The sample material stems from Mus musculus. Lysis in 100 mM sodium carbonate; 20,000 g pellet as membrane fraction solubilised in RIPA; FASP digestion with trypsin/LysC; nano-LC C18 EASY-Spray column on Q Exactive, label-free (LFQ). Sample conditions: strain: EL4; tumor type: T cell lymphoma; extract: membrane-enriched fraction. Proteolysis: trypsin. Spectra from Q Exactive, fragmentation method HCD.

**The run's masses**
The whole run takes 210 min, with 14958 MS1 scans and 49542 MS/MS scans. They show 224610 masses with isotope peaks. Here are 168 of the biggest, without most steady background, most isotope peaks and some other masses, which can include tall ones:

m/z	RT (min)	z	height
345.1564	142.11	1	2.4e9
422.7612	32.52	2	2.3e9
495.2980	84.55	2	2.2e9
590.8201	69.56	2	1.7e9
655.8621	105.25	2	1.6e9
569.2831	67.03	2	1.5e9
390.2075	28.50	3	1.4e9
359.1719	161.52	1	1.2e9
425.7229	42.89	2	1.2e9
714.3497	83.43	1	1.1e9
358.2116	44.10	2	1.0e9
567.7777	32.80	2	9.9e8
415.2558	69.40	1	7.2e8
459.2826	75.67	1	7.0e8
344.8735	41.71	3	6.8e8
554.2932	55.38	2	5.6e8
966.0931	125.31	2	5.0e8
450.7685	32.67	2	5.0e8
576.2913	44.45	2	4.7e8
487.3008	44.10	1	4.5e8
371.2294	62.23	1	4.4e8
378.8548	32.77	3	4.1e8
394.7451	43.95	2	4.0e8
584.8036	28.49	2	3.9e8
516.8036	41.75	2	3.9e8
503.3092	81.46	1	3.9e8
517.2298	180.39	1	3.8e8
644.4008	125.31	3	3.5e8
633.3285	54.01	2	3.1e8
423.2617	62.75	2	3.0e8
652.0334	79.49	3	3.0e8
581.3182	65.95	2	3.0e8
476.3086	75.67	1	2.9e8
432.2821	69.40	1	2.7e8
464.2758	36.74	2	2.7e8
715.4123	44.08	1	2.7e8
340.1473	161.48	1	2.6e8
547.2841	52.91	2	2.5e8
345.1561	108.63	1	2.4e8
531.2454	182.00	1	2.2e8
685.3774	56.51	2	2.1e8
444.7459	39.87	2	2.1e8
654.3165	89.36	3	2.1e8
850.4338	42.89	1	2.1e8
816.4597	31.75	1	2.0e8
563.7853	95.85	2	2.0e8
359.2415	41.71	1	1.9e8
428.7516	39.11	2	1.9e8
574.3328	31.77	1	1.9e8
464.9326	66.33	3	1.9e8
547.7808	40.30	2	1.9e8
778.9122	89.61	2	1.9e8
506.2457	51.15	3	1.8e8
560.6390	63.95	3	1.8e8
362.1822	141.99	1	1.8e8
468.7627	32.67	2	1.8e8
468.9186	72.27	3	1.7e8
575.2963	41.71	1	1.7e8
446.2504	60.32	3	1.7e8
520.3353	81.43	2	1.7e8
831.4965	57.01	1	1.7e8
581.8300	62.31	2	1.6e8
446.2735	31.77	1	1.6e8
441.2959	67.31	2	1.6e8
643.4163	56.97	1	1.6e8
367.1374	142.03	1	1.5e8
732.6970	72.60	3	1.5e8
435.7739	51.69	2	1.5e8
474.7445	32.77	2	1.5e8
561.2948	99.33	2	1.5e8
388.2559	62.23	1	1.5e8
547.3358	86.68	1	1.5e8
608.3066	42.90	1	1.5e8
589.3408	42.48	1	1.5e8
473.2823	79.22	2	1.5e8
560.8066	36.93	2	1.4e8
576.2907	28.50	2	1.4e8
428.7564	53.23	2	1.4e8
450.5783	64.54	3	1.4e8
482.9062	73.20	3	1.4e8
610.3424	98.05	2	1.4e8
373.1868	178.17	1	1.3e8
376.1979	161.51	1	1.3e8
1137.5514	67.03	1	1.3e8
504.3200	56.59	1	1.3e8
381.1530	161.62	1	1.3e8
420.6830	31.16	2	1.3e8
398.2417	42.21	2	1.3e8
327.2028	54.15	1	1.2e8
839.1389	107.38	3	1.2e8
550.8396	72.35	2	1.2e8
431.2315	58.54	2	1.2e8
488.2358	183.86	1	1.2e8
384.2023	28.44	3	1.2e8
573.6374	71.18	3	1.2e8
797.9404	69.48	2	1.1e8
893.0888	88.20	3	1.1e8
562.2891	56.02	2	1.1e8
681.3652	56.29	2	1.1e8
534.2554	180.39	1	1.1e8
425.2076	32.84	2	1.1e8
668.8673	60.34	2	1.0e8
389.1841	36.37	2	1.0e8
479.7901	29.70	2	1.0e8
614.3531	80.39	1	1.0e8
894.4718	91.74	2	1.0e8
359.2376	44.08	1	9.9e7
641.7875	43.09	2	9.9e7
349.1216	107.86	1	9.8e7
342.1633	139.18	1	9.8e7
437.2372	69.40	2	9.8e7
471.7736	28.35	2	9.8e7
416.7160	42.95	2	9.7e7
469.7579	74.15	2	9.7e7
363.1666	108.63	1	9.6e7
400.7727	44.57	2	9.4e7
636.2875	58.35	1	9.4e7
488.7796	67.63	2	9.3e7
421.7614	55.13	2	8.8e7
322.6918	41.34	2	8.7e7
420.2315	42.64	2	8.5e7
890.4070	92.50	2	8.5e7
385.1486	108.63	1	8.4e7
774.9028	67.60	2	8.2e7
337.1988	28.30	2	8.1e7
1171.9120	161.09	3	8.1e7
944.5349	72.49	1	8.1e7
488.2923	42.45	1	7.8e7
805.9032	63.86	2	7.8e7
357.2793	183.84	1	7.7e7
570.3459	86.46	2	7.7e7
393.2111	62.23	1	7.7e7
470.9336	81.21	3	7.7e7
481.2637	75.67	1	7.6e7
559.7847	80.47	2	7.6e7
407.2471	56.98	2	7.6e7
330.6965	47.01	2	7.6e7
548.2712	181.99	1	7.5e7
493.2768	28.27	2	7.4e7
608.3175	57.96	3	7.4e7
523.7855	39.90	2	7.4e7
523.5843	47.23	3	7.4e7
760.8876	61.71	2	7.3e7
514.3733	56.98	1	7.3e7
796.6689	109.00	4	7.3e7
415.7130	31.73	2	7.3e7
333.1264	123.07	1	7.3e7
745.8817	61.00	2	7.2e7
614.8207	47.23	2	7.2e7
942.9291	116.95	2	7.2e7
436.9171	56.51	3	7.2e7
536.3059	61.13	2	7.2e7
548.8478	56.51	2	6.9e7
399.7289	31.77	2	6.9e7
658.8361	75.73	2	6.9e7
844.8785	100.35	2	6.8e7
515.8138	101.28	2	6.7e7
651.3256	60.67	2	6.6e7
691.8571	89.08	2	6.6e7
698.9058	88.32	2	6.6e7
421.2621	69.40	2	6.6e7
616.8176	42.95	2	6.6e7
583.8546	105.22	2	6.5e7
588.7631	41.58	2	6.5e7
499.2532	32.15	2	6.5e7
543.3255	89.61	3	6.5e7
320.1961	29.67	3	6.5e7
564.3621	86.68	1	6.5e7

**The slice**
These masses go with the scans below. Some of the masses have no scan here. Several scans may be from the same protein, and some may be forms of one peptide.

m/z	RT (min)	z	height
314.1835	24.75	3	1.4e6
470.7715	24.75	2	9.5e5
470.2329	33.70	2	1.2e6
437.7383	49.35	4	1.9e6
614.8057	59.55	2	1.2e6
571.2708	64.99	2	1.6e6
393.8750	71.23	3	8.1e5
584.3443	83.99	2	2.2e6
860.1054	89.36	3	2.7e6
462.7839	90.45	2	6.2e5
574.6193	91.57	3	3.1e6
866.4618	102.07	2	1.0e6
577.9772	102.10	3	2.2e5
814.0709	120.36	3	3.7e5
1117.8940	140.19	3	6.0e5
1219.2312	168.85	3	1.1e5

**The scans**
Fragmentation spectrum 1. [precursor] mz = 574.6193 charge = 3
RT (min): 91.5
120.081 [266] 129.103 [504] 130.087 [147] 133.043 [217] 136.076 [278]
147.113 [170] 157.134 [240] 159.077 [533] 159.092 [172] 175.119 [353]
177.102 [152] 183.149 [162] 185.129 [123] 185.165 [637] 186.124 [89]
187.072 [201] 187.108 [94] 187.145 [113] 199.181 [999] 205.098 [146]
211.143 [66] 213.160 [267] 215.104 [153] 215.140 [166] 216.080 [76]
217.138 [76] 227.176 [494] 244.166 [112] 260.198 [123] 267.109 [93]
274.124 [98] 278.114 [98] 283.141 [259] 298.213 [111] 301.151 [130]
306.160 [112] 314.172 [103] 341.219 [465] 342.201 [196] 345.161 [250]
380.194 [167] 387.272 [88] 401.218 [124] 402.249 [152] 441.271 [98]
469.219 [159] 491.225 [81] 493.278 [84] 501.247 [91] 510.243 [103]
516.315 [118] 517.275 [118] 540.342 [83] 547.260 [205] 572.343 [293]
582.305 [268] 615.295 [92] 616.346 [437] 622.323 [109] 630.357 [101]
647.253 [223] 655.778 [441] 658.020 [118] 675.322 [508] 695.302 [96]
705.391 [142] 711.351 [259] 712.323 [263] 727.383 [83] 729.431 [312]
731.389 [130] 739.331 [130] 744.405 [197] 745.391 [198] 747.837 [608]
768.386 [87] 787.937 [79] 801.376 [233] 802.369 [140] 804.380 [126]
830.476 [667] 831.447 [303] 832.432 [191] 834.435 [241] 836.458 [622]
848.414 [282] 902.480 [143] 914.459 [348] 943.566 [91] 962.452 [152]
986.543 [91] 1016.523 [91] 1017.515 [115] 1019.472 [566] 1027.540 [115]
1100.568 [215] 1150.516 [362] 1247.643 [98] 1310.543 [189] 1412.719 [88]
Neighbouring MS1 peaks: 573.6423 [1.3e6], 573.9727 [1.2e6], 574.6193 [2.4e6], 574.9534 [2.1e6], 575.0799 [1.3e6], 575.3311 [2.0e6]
Labelled peaks: 147.113 (y1+); 244.166 (y2+); 341.219 (y3+); 501.247 (y4+); 615.295 (y5+); 801.376 (y6+); 914.459 (y7+); 1027.540 (y8+); 768.386 (y12++); 187.072 (b2+); 695.302 (b6+); 129.103 (y1-H2O+); 130.087 (y1-NH3+); 159.077 (a2+); 133.043 (imm. C(cam)); 159.092 (imm. W)
Candidate: DAEIEHIIWNC[+57.0215]PPK
Conf.: very likely, 90%
Protein: T-lymphocyte surface antigen Ly-9 (Ly9, Q01965)
Looks chimeric with: ILALC[+57.0215]MGNHELYMR (3+, m/z 574.28): 175.119 (y1+); 227.176 (b2+); 298.213 (b3+); 306.160 (y2+); 582.305 (y4+); 711.351 (y5+); 848.414 (y6+); 962.452 (y7+); 1019.472 (y8+); 1150.516 (y9+); 1310.543 (y10+)

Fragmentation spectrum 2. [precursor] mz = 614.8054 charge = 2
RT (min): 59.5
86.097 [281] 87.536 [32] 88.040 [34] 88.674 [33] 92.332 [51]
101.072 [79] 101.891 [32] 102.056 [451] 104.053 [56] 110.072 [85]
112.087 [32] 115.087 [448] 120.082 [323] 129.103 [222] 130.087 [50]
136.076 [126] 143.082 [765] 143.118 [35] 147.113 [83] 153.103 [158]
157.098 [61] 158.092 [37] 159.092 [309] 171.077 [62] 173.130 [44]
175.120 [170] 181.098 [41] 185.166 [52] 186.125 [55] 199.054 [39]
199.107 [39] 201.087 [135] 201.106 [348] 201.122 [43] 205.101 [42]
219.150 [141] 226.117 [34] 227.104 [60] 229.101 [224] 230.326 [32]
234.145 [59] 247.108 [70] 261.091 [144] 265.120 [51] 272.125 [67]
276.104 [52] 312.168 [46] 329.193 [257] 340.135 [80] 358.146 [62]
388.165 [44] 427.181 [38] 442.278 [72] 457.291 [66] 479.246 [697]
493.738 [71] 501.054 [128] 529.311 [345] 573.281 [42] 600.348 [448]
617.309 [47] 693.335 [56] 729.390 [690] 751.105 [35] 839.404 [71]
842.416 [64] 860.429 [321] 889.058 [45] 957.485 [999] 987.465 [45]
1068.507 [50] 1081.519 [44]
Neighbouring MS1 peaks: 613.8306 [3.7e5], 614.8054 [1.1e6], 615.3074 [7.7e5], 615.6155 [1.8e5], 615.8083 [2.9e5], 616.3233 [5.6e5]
Labelled peaks: 175.120 (y1+); 329.193 (y3+); 442.278 (y4+); 529.311 (y5+); 600.348 (y6+); 729.390 (y7+); 860.429 (y8+); 957.485 (y9+); 479.246 (y9++); 143.082 (b2+); 272.125 (b3+); 158.092 (y1-NH3+); 312.168 (y3-NH3+); 842.416 (y8-H2O+); 115.087 (a2+); 173.130 (int(SL-CO)); 199.107 (int(EP-CO)); 201.087 (int(AE)); 201.106 (int(PM-CO)); 201.122 (int(SL)); 227.104 (int(EP)); 229.101 (int(PM)); 261.091 (int(ME)); 340.135 (int(EPM-H2O)); 358.146 (int(EPM)); 86.097 (imm. L/I); 102.056 (imm. E); 104.053 (imm. M); 112.087 (imm. R-NH3)
Candidate: AAEPMEASLGPR
Conf.: near certain, 99%
Protein: Thioredoxin domain-containing protein 15 (Txndc15, Q6P6J9)

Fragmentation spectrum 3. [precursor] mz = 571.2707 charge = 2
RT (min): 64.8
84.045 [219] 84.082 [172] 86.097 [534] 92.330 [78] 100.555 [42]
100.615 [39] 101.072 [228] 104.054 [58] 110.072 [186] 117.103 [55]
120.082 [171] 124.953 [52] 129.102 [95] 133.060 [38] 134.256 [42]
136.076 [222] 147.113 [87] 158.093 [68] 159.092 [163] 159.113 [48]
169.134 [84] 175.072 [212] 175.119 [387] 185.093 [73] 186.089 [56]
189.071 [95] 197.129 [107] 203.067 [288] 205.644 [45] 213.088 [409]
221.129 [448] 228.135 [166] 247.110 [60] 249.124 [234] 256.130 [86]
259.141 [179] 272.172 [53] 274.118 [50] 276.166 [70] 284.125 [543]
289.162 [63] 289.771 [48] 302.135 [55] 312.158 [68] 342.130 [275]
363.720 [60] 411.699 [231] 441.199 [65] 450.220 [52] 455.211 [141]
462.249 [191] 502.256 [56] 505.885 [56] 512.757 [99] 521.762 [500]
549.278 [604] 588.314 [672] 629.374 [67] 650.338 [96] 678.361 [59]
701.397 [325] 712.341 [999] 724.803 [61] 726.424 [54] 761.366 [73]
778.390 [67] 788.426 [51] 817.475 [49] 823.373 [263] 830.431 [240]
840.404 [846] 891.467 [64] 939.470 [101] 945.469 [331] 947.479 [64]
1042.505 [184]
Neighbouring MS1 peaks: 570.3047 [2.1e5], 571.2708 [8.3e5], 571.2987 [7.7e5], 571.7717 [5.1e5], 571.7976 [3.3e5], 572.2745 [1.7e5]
Labelled peaks: 175.119 (y1+); 276.166 (y2+); 462.249 (y3+); 549.278 (y4+); 712.341 (y5+); 840.404 (y6+); 939.470 (y7+); 203.067 (b2+); 302.135 (b3+); 158.093 (y1-NH3+); 259.141 (y2-NH3+); 823.373 (y6-NH3+); 411.699 (y6-H2O++); 284.125 (b3-H2O+); 175.072 (a2+); 228.135 (int(VQ)); 274.118 (int(SW)); 84.045 (imm. Q-NH3); 101.072 (imm. Q); 136.076 (imm. Y); 159.092 (imm. W)
Candidate: DSVQYSWTR
Conf.: near certain, 99%
Protein: T-lymphocyte surface antigen Ly-9 (Ly9, Q01965)
Looks chimeric with: VPDELGLENR (2+, m/z 571.30): 197.129 (b2+); 289.162 (y2+); 312.158 (b3+); 441.199 (b4+); 588.314 (y5+); 701.397 (y6+); 945.469 (y8+)

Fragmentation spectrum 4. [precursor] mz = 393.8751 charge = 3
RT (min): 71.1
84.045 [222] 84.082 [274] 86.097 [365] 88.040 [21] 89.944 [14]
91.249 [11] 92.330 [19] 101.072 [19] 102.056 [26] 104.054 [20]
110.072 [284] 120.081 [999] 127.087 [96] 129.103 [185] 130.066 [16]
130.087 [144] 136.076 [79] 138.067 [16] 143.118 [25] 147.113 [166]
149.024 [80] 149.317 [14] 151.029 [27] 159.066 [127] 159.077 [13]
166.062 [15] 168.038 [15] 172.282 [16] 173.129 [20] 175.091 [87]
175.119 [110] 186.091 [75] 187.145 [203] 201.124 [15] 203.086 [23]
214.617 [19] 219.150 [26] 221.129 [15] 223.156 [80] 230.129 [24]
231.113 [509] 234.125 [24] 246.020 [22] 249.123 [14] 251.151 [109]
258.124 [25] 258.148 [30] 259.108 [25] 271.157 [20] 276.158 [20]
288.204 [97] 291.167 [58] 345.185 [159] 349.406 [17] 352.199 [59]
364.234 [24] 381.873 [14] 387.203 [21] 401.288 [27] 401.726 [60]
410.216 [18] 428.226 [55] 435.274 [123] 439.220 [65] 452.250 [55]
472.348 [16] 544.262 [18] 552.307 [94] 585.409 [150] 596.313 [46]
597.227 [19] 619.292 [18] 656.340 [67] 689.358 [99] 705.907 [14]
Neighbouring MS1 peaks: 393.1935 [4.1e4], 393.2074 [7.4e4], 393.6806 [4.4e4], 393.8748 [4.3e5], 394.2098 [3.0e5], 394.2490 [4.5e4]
Labelled peaks: 147.113 (y1+); 276.158 (y2+); 439.220 (y3+); 552.307 (y4+); 689.358 (y5+); 345.185 (y5++); 401.726 (y6++); 452.250 (y7++); 129.103 (y1-H2O+); 130.087 (y1-NH3+); 258.148 (y2-H2O+); 130.066 (y2-NH3++); 259.108 (b2-H2O+); 102.056 (a1+); 249.123 (a2+); 223.156 (int(LH-CO)); 251.151 (int(LH)); 352.199 (int(TLH)); 364.234 (int(LHI)); 84.045 (imm. E-H2O); 84.082 (imm. K-NH3); 86.097 (imm. L/I); 110.072 (imm. H); 120.081 (imm. F); 136.076 (imm. Y)
Candidate: EFTLHIYEK
Conf.: near certain, 99%
Protein: T-lymphocyte surface antigen Ly-9 (Ly9, Q01965)

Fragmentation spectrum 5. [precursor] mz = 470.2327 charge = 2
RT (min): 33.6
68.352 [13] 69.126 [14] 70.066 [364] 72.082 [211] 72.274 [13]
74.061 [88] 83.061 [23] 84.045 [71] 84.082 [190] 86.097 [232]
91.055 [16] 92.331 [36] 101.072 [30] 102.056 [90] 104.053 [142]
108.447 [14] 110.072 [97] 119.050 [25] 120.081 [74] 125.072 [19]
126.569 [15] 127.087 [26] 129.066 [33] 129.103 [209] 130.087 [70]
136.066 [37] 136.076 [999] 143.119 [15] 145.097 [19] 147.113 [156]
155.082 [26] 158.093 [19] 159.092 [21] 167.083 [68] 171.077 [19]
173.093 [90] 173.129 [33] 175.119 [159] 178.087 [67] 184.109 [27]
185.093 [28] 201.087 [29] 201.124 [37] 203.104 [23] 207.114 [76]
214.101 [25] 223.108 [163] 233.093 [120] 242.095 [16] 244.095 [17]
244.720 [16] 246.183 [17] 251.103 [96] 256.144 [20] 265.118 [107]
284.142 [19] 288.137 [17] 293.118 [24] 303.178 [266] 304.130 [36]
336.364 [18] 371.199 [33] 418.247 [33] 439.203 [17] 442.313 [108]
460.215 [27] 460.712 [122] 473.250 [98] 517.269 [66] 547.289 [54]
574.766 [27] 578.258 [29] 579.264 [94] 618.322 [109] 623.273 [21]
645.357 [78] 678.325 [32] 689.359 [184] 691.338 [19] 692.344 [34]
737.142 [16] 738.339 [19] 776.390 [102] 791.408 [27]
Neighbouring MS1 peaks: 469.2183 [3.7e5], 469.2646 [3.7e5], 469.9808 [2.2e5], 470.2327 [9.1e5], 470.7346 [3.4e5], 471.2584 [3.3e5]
Labelled peaks: 175.119 (y1+); 303.178 (y2+); 517.269 (y4+); 618.322 (y5+); 689.359 (y6+); 776.390 (y7+); 251.103 (b2+); 158.093 (y1-NH3+); 233.093 (b2-H2O+); 304.130 (b3-H2O+); 223.108 (a2+); 72.082 (imm. V); 74.061 (imm. T); 84.045 (imm. Q-NH3); 101.072 (imm. Q); 136.076 (imm. Y)
Candidate: YSATVDQR
Conf.: near certain, 99%
Protein: 26S proteasome non-ATPase regulatory subunit 12 (Psmd12, Q9D8W5)

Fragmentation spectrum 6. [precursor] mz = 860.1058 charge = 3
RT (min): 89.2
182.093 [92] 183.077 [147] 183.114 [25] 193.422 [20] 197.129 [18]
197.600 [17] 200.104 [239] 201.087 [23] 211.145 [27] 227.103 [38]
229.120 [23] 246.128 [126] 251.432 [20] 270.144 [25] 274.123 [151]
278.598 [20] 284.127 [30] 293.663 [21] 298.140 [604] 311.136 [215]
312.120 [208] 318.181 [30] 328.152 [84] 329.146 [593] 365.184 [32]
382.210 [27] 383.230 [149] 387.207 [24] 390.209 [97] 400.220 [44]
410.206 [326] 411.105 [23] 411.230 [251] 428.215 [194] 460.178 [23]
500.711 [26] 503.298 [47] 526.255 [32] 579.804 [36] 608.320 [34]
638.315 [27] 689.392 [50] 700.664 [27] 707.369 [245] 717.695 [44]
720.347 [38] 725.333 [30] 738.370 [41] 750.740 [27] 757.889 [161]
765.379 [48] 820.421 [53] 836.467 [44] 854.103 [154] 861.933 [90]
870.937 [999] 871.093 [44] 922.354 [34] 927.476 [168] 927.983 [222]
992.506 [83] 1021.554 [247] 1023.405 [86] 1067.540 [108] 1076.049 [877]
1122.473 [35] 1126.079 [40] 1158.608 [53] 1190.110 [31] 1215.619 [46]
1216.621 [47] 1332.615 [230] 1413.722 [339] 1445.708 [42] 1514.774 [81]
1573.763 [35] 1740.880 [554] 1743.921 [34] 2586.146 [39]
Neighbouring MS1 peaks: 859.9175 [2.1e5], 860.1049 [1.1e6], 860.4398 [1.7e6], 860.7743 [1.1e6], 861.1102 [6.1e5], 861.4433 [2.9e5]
Labelled peaks: 390.209 (y3+); 503.298 (y4+); 689.392 (y6+); 836.467 (y7+); 1021.554 (y9+); 1158.608 (y10+); 579.804 (y10++); 1215.619 (y11+); 608.320 (y11++); 1413.722 (y13+); 707.369 (y13++); 1514.774 (y14+); 757.889 (y14++); 1740.880 (y16+); 870.937 (y16++); 927.476 (y17++); 1076.049 (y20++); 1190.110 (y22++); 200.104 (b2+); 329.146 (b3+); 428.215 (b4+); 725.333 (b7+); 861.933 (y16-H2O++); 1067.540 (y20-NH3++); 1216.621 (y23-H2O++); 182.093 (b2-H2O+); 183.077 (b2-NH3+); 311.136 (b3-H2O+); 312.120 (b3-NH3+); 410.206 (b4-H2O+); 820.421 (b8-H2O+); 400.220 (a4+); 854.103 (parent-H2O+++); 197.129 (int(VP)); 201.087 (int(AE)); 211.145 (int(IP)); 227.103 (int(PE)); 229.120 (int(EV)); 298.140 (int(PAE)); 328.152 (int(PET)); 526.255 (int(PETPT)); 927.983 (y17++ 13C)
Candidate: QAEVPAEIPETPTGHGQFSVLSQR
Conf.: near certain, 99%
Protein: T-lymphocyte surface antigen Ly-9 (Ly9, Q01965)

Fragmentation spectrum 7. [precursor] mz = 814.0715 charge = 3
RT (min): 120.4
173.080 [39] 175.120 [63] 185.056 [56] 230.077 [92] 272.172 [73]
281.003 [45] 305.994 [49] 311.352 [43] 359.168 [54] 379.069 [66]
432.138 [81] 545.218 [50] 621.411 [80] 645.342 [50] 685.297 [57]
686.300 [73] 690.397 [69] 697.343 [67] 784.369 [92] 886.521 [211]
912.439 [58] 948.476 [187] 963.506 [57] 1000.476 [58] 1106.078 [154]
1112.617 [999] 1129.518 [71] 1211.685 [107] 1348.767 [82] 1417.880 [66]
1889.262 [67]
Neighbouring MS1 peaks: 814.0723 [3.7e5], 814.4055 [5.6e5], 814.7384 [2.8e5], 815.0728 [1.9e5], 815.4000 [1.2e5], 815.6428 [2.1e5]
Labelled peaks: 175.120 (y1+); 690.397 (y6+); 886.521 (y8+); 1112.617 (y10+); 1211.685 (y11+); 1348.767 (y12+); 948.476 (y17++); 1106.078 (y20++); 230.077 (b2+); 432.138 (b4+); 545.218 (b5+)
Candidate: DNSDLSMESIHVPEPVISIAMR
Conf.: very likely, 90%
Protein: Elongation factor G, mitochondrial (Gfm1, Q8K0D5)

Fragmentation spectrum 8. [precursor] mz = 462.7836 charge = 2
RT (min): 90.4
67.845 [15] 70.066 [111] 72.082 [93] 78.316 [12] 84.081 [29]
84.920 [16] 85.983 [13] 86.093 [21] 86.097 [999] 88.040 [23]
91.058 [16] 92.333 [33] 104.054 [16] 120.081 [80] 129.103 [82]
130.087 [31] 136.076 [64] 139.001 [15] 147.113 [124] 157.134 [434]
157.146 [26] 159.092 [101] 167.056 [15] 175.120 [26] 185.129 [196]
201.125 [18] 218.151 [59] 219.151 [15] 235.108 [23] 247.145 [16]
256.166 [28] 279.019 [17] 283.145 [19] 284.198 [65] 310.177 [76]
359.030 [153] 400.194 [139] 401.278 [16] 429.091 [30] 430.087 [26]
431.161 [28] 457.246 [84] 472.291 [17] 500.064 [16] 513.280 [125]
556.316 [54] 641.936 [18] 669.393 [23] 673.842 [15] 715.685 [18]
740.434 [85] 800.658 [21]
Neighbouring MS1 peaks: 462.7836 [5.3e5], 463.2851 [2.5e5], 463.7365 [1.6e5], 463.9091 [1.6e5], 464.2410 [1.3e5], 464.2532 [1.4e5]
Labelled peaks: 147.113 (y1+); 310.177 (y2+); 457.246 (y3+); 556.316 (y4+); 669.393 (y5+); 740.434 (y6+); 185.129 (b2+); 256.166 (b3+); 129.103 (y1-H2O+); 130.087 (y1-NH3+); 157.134 (a2+); 219.151 (int(VF-CO)); 247.145 (int(VF)); 284.198 (int(ALV)); 72.082 (imm. V); 84.081 (imm. K-NH3); 86.097 (imm. L/I); 120.081 (imm. F); 136.076 (imm. Y)
Candidate: ALALVFYK
Conf.: near certain, 99%
Protein: T-lymphocyte surface antigen Ly-9 (Ly9, Q01965)

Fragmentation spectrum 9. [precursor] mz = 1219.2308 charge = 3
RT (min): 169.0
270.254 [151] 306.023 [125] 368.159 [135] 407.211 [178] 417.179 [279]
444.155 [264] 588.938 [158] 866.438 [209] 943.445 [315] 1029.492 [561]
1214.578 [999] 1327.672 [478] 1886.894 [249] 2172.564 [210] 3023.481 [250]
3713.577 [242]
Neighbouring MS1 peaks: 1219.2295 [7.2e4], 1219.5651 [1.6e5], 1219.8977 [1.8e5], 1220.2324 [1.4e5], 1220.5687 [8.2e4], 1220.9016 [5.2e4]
Labelled peaks: 407.211 (y3+); 866.438 (y7+); 1029.492 (y8+); 1214.578 (y10+); 1327.672 (y11+); 943.445 (y17++); 417.179 (int(PGFD))
Candidate: QDVFDFPAC[+57.0215]DVFTVEPGFDAALGQYLC[+57.0215]SVTMR
Conf.: toss-up, 60%
Protein: Nuclear pore membrane glycoprotein 210 (Nup210, Q9QY81), if the peptide is right

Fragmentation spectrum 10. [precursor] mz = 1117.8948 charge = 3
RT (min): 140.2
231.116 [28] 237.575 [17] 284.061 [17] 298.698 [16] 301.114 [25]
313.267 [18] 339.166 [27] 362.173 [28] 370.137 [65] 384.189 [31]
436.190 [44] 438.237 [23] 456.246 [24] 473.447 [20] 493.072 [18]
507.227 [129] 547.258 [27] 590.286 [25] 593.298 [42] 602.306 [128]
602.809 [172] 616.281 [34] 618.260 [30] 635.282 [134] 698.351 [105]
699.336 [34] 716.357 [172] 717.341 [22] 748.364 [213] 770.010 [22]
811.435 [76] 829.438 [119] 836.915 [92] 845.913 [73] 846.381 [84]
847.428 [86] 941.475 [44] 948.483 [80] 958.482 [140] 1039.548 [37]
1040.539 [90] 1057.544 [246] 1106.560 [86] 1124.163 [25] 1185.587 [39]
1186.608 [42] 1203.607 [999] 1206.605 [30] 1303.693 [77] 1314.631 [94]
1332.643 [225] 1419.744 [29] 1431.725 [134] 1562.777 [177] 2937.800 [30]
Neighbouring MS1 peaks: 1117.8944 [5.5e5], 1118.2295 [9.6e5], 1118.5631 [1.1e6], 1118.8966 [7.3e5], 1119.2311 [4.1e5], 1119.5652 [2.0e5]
Labelled peaks: no assignments
Candidate: unknown

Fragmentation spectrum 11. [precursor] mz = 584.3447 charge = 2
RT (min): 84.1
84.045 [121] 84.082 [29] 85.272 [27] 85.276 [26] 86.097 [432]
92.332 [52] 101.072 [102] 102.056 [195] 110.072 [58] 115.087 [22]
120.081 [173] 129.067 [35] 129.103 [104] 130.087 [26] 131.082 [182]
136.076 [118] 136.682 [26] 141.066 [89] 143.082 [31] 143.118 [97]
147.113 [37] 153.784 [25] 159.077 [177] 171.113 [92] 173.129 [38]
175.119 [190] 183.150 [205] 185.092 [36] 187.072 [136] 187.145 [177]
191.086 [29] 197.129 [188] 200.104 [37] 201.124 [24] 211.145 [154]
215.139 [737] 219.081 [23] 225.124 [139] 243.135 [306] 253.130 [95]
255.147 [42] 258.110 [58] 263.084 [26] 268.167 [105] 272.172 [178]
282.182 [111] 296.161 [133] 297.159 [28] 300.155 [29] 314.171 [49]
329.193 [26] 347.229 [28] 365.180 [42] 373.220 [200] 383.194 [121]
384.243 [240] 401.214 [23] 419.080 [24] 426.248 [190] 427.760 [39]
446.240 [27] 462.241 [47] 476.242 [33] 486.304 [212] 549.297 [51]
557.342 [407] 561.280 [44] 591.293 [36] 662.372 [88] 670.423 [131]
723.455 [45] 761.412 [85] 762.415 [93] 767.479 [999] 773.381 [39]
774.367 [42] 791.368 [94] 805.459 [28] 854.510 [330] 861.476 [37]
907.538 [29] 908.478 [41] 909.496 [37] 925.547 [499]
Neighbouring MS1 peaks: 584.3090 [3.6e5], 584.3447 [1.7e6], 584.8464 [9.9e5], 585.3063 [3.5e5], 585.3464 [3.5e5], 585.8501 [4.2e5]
Labelled peaks: 175.119 (y1+); 272.172 (y2+); 373.220 (y3+); 486.304 (y4+); 557.342 (y5+); 670.423 (y6+); 767.479 (y7+); 384.243 (y7++); 854.510 (y8+); 427.760 (y8++); 925.547 (y9+); 243.135 (b2+); 314.171 (b3+); 255.147 (y2-NH3+); 907.538 (y9-H2O+); 225.124 (b2-H2O+); 296.161 (b3-H2O+); 383.194 (b4-H2O+); 102.056 (a1+); 215.139 (a2+); 131.082 (int(AS-CO)); 141.066 (int(AS-H2O)); 159.077 (int(AS)); 183.150 (int(PL-CO)); 185.092 (int(SP)); 211.145 (int(PL)); 282.182 (int(PLA)); 84.045 (imm. E-H2O); 86.097 (imm. L/I)
Candidate: ELASPLALTPR
Conf.: near certain, 99%
Protein: Nuclear pore membrane glycoprotein 210 (Nup210, Q9QY81)

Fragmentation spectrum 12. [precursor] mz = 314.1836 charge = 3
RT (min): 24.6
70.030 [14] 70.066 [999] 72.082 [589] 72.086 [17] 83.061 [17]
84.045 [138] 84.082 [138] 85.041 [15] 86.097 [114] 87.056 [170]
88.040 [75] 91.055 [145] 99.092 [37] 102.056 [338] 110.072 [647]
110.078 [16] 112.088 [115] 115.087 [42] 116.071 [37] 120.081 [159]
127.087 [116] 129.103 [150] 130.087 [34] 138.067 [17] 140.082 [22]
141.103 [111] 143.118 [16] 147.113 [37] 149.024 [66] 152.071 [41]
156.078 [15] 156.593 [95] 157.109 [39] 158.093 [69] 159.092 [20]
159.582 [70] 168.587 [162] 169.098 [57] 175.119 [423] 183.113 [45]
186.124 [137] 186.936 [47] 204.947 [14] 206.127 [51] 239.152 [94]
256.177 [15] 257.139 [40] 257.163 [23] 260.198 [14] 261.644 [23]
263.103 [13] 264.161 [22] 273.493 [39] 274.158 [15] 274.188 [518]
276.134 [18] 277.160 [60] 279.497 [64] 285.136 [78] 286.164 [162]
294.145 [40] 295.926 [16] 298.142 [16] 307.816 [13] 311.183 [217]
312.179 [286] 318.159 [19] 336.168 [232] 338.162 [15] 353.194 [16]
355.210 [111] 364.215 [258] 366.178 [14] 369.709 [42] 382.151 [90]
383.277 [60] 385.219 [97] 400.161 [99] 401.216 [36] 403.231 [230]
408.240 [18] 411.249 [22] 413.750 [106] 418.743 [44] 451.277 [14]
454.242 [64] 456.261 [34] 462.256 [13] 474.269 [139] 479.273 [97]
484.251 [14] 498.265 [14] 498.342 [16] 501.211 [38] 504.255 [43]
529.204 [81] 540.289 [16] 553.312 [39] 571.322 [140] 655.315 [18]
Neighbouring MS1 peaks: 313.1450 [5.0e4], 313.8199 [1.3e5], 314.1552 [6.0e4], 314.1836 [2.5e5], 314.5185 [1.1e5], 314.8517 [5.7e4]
Labelled peaks: 175.119 (y1+); 274.188 (y2+); 403.231 (y3+); 474.269 (y4+); 571.322 (y5+); 286.164 (y5++); 364.215 (y6++); 413.750 (y7++); 157.109 (y1-H2O+); 158.093 (y1-NH3+); 256.177 (y2-H2O+); 257.163 (y2-NH3+); 385.219 (y3-H2O+); 456.261 (y4-H2O+); 553.312 (y5-H2O+); 277.160 (y5-H2O++); 355.210 (y6-H2O++); 353.194 (b3-NH3+); 87.056 (a1+); 186.124 (a2+); 141.103 (int(PA-CO)); 169.098 (int(PA)); 298.142 (int(PAE)); 454.242 (int(RPAE)); 70.066 (imm. P); 72.082 (imm. V); 84.045 (imm. E-H2O); 102.056 (imm. E); 112.088 (imm. R-NH3)
Candidate: NVRPAEVR
Conf.: near certain, 99%
Protein: Nuclear pore membrane glycoprotein 210 (Nup210, Q9QY81)

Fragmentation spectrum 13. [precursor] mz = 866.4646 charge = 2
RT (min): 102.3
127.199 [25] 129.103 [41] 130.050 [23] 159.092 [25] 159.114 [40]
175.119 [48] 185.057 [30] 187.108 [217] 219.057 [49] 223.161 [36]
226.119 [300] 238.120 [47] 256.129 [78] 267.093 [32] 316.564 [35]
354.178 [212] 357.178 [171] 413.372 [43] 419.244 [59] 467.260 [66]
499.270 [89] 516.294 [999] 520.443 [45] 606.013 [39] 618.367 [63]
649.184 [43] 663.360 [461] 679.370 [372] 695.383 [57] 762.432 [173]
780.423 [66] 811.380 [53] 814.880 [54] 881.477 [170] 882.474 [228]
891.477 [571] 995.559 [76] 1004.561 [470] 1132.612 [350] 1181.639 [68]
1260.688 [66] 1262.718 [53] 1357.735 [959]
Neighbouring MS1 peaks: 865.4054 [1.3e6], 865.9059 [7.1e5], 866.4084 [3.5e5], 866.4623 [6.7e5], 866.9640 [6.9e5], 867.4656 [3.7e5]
Labelled peaks: 175.119 (y1+); 419.244 (y3+); 516.294 (y4+); 663.360 (y5+); 762.432 (y6+); 891.477 (y7+); 1004.561 (y8+); 1132.612 (y9+); 1260.688 (y10+); 1357.735 (y11+); 679.370 (y11++); 187.108 (b2+); 499.270 (y4-NH3+); 256.129 (b3-H2O+); 357.178 (b4-H2O+); 159.114 (a2+); 226.119 (int(PQ)); 354.178 (int(PQQ)); 467.260 (int(PQQI))
Candidate: VSSTPQQIEVFPPFR
Conf.: near certain, 99%
Protein: Nuclear pore membrane glycoprotein 210 (Nup210, Q9QY81)

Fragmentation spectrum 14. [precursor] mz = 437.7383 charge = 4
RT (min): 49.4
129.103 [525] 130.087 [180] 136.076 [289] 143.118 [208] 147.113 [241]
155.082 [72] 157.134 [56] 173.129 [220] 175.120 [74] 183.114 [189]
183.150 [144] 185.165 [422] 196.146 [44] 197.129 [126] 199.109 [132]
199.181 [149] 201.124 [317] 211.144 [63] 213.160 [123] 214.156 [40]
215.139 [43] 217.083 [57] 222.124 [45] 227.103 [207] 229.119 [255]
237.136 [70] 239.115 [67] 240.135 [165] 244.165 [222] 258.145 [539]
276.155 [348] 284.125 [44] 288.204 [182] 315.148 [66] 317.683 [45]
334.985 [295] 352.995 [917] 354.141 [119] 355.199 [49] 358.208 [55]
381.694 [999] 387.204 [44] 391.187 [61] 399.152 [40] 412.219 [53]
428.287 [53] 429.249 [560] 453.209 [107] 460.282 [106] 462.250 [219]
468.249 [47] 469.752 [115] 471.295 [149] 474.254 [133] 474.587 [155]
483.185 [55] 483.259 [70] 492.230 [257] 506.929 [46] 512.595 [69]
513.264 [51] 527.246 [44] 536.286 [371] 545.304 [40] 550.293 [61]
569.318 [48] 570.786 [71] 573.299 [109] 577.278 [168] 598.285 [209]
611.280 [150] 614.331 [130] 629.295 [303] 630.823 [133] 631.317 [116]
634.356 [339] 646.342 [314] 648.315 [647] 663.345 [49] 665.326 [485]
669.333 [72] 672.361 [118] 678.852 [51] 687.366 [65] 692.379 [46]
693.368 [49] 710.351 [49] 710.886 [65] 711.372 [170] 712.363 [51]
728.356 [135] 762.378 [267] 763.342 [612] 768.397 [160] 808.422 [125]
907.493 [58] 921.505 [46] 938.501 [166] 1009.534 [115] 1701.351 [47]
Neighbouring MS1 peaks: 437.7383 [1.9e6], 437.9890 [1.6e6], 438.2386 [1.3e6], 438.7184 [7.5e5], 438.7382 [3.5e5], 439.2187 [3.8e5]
Labelled peaks: 147.113 (y1+); 276.155 (y2+); 391.187 (y3+); 492.230 (y4+); 629.295 (y5+); 315.148 (y5++); 728.356 (y6+); 938.501 (y8+); 469.752 (y8++); 1009.534 (y9+); 569.318 (y10++); 710.886 (y13++); 474.254 (y13+++); 768.397 (y14++); 512.595 (y14+++); 550.293 (y15+++); 213.160 (b2+); 907.493 (b9+); 129.103 (y1-H2O+); 130.087 (y1-NH3+); 258.145 (y2-H2O+); 611.280 (y5-H2O+); 710.351 (y6-H2O+); 412.219 (y7-H2O++); 185.165 (a2+); 284.125 (int(GPE)); 354.141 (int(HTD)); 355.199 (int(PEK)); 399.152 (int(DGPE)); 453.209 (int(VHTD)); 483.185 (int(HTDE)); 663.345 (int(PIVHTD)); 474.587 (y13+++ 13C)
Candidate: VLDGPEKAPIVHTDEK
Conf.: near certain, 99%
Protein: Nuclear pore membrane glycoprotein 210 (Nup210, Q9QY81)

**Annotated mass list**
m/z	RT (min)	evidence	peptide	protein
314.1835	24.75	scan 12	NVRPAEVR	Nup210
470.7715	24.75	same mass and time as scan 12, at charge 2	NVRPAEVR	Nup210
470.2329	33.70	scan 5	YSATVDQR	Psmd12
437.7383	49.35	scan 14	VLDGPEKAPIVHTDEK	Nup210
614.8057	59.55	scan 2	AAEPMEASLGPR	Txndc15
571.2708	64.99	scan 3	DSVQYSWTR	Ly9
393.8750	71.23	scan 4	EFTLHIYEK	Ly9
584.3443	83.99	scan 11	ELASPLALTPR	Nup210
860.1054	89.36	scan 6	QAEVPAEIPETPTGHGQFSVLSQR	Ly9
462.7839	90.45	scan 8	ALALVFYK	Ly9
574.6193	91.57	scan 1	DAEIEHIIWNC[+57.0215]PPK	Ly9
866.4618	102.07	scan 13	VSSTPQQIEVFPPFR	Nup210
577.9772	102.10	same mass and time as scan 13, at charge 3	VSSTPQQIEVFPPFR	Nup210
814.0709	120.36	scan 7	DNSDLSMESIHVPEPVISIAMR	Gfm1
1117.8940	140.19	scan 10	unknown	-
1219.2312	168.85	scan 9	QDVFDFPAC[+57.0215]DVFTVEPGFDAALGQYLC[+57.0215]SVTMR (uncertain)	Nup210, if the peptide is right

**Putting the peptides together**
- Scans 1, 3, 4, 6 and 8: 5 peptides of T-lymphocyte surface antigen Ly-9 (Ly9, Q01965). These scans cover residues 72-93, 145-153, 185-193 and 489-512 of its 654 residues.
- Scans 11, 12, 13 and 14: 4 peptides of Nuclear pore membrane glycoprotein 210 (Nup210, Q9QY81). These scans cover residues 229-236, 1068-1082, 1322-1337 and 1836-1846 of its 1886 residues. Scan 9 may belong here too.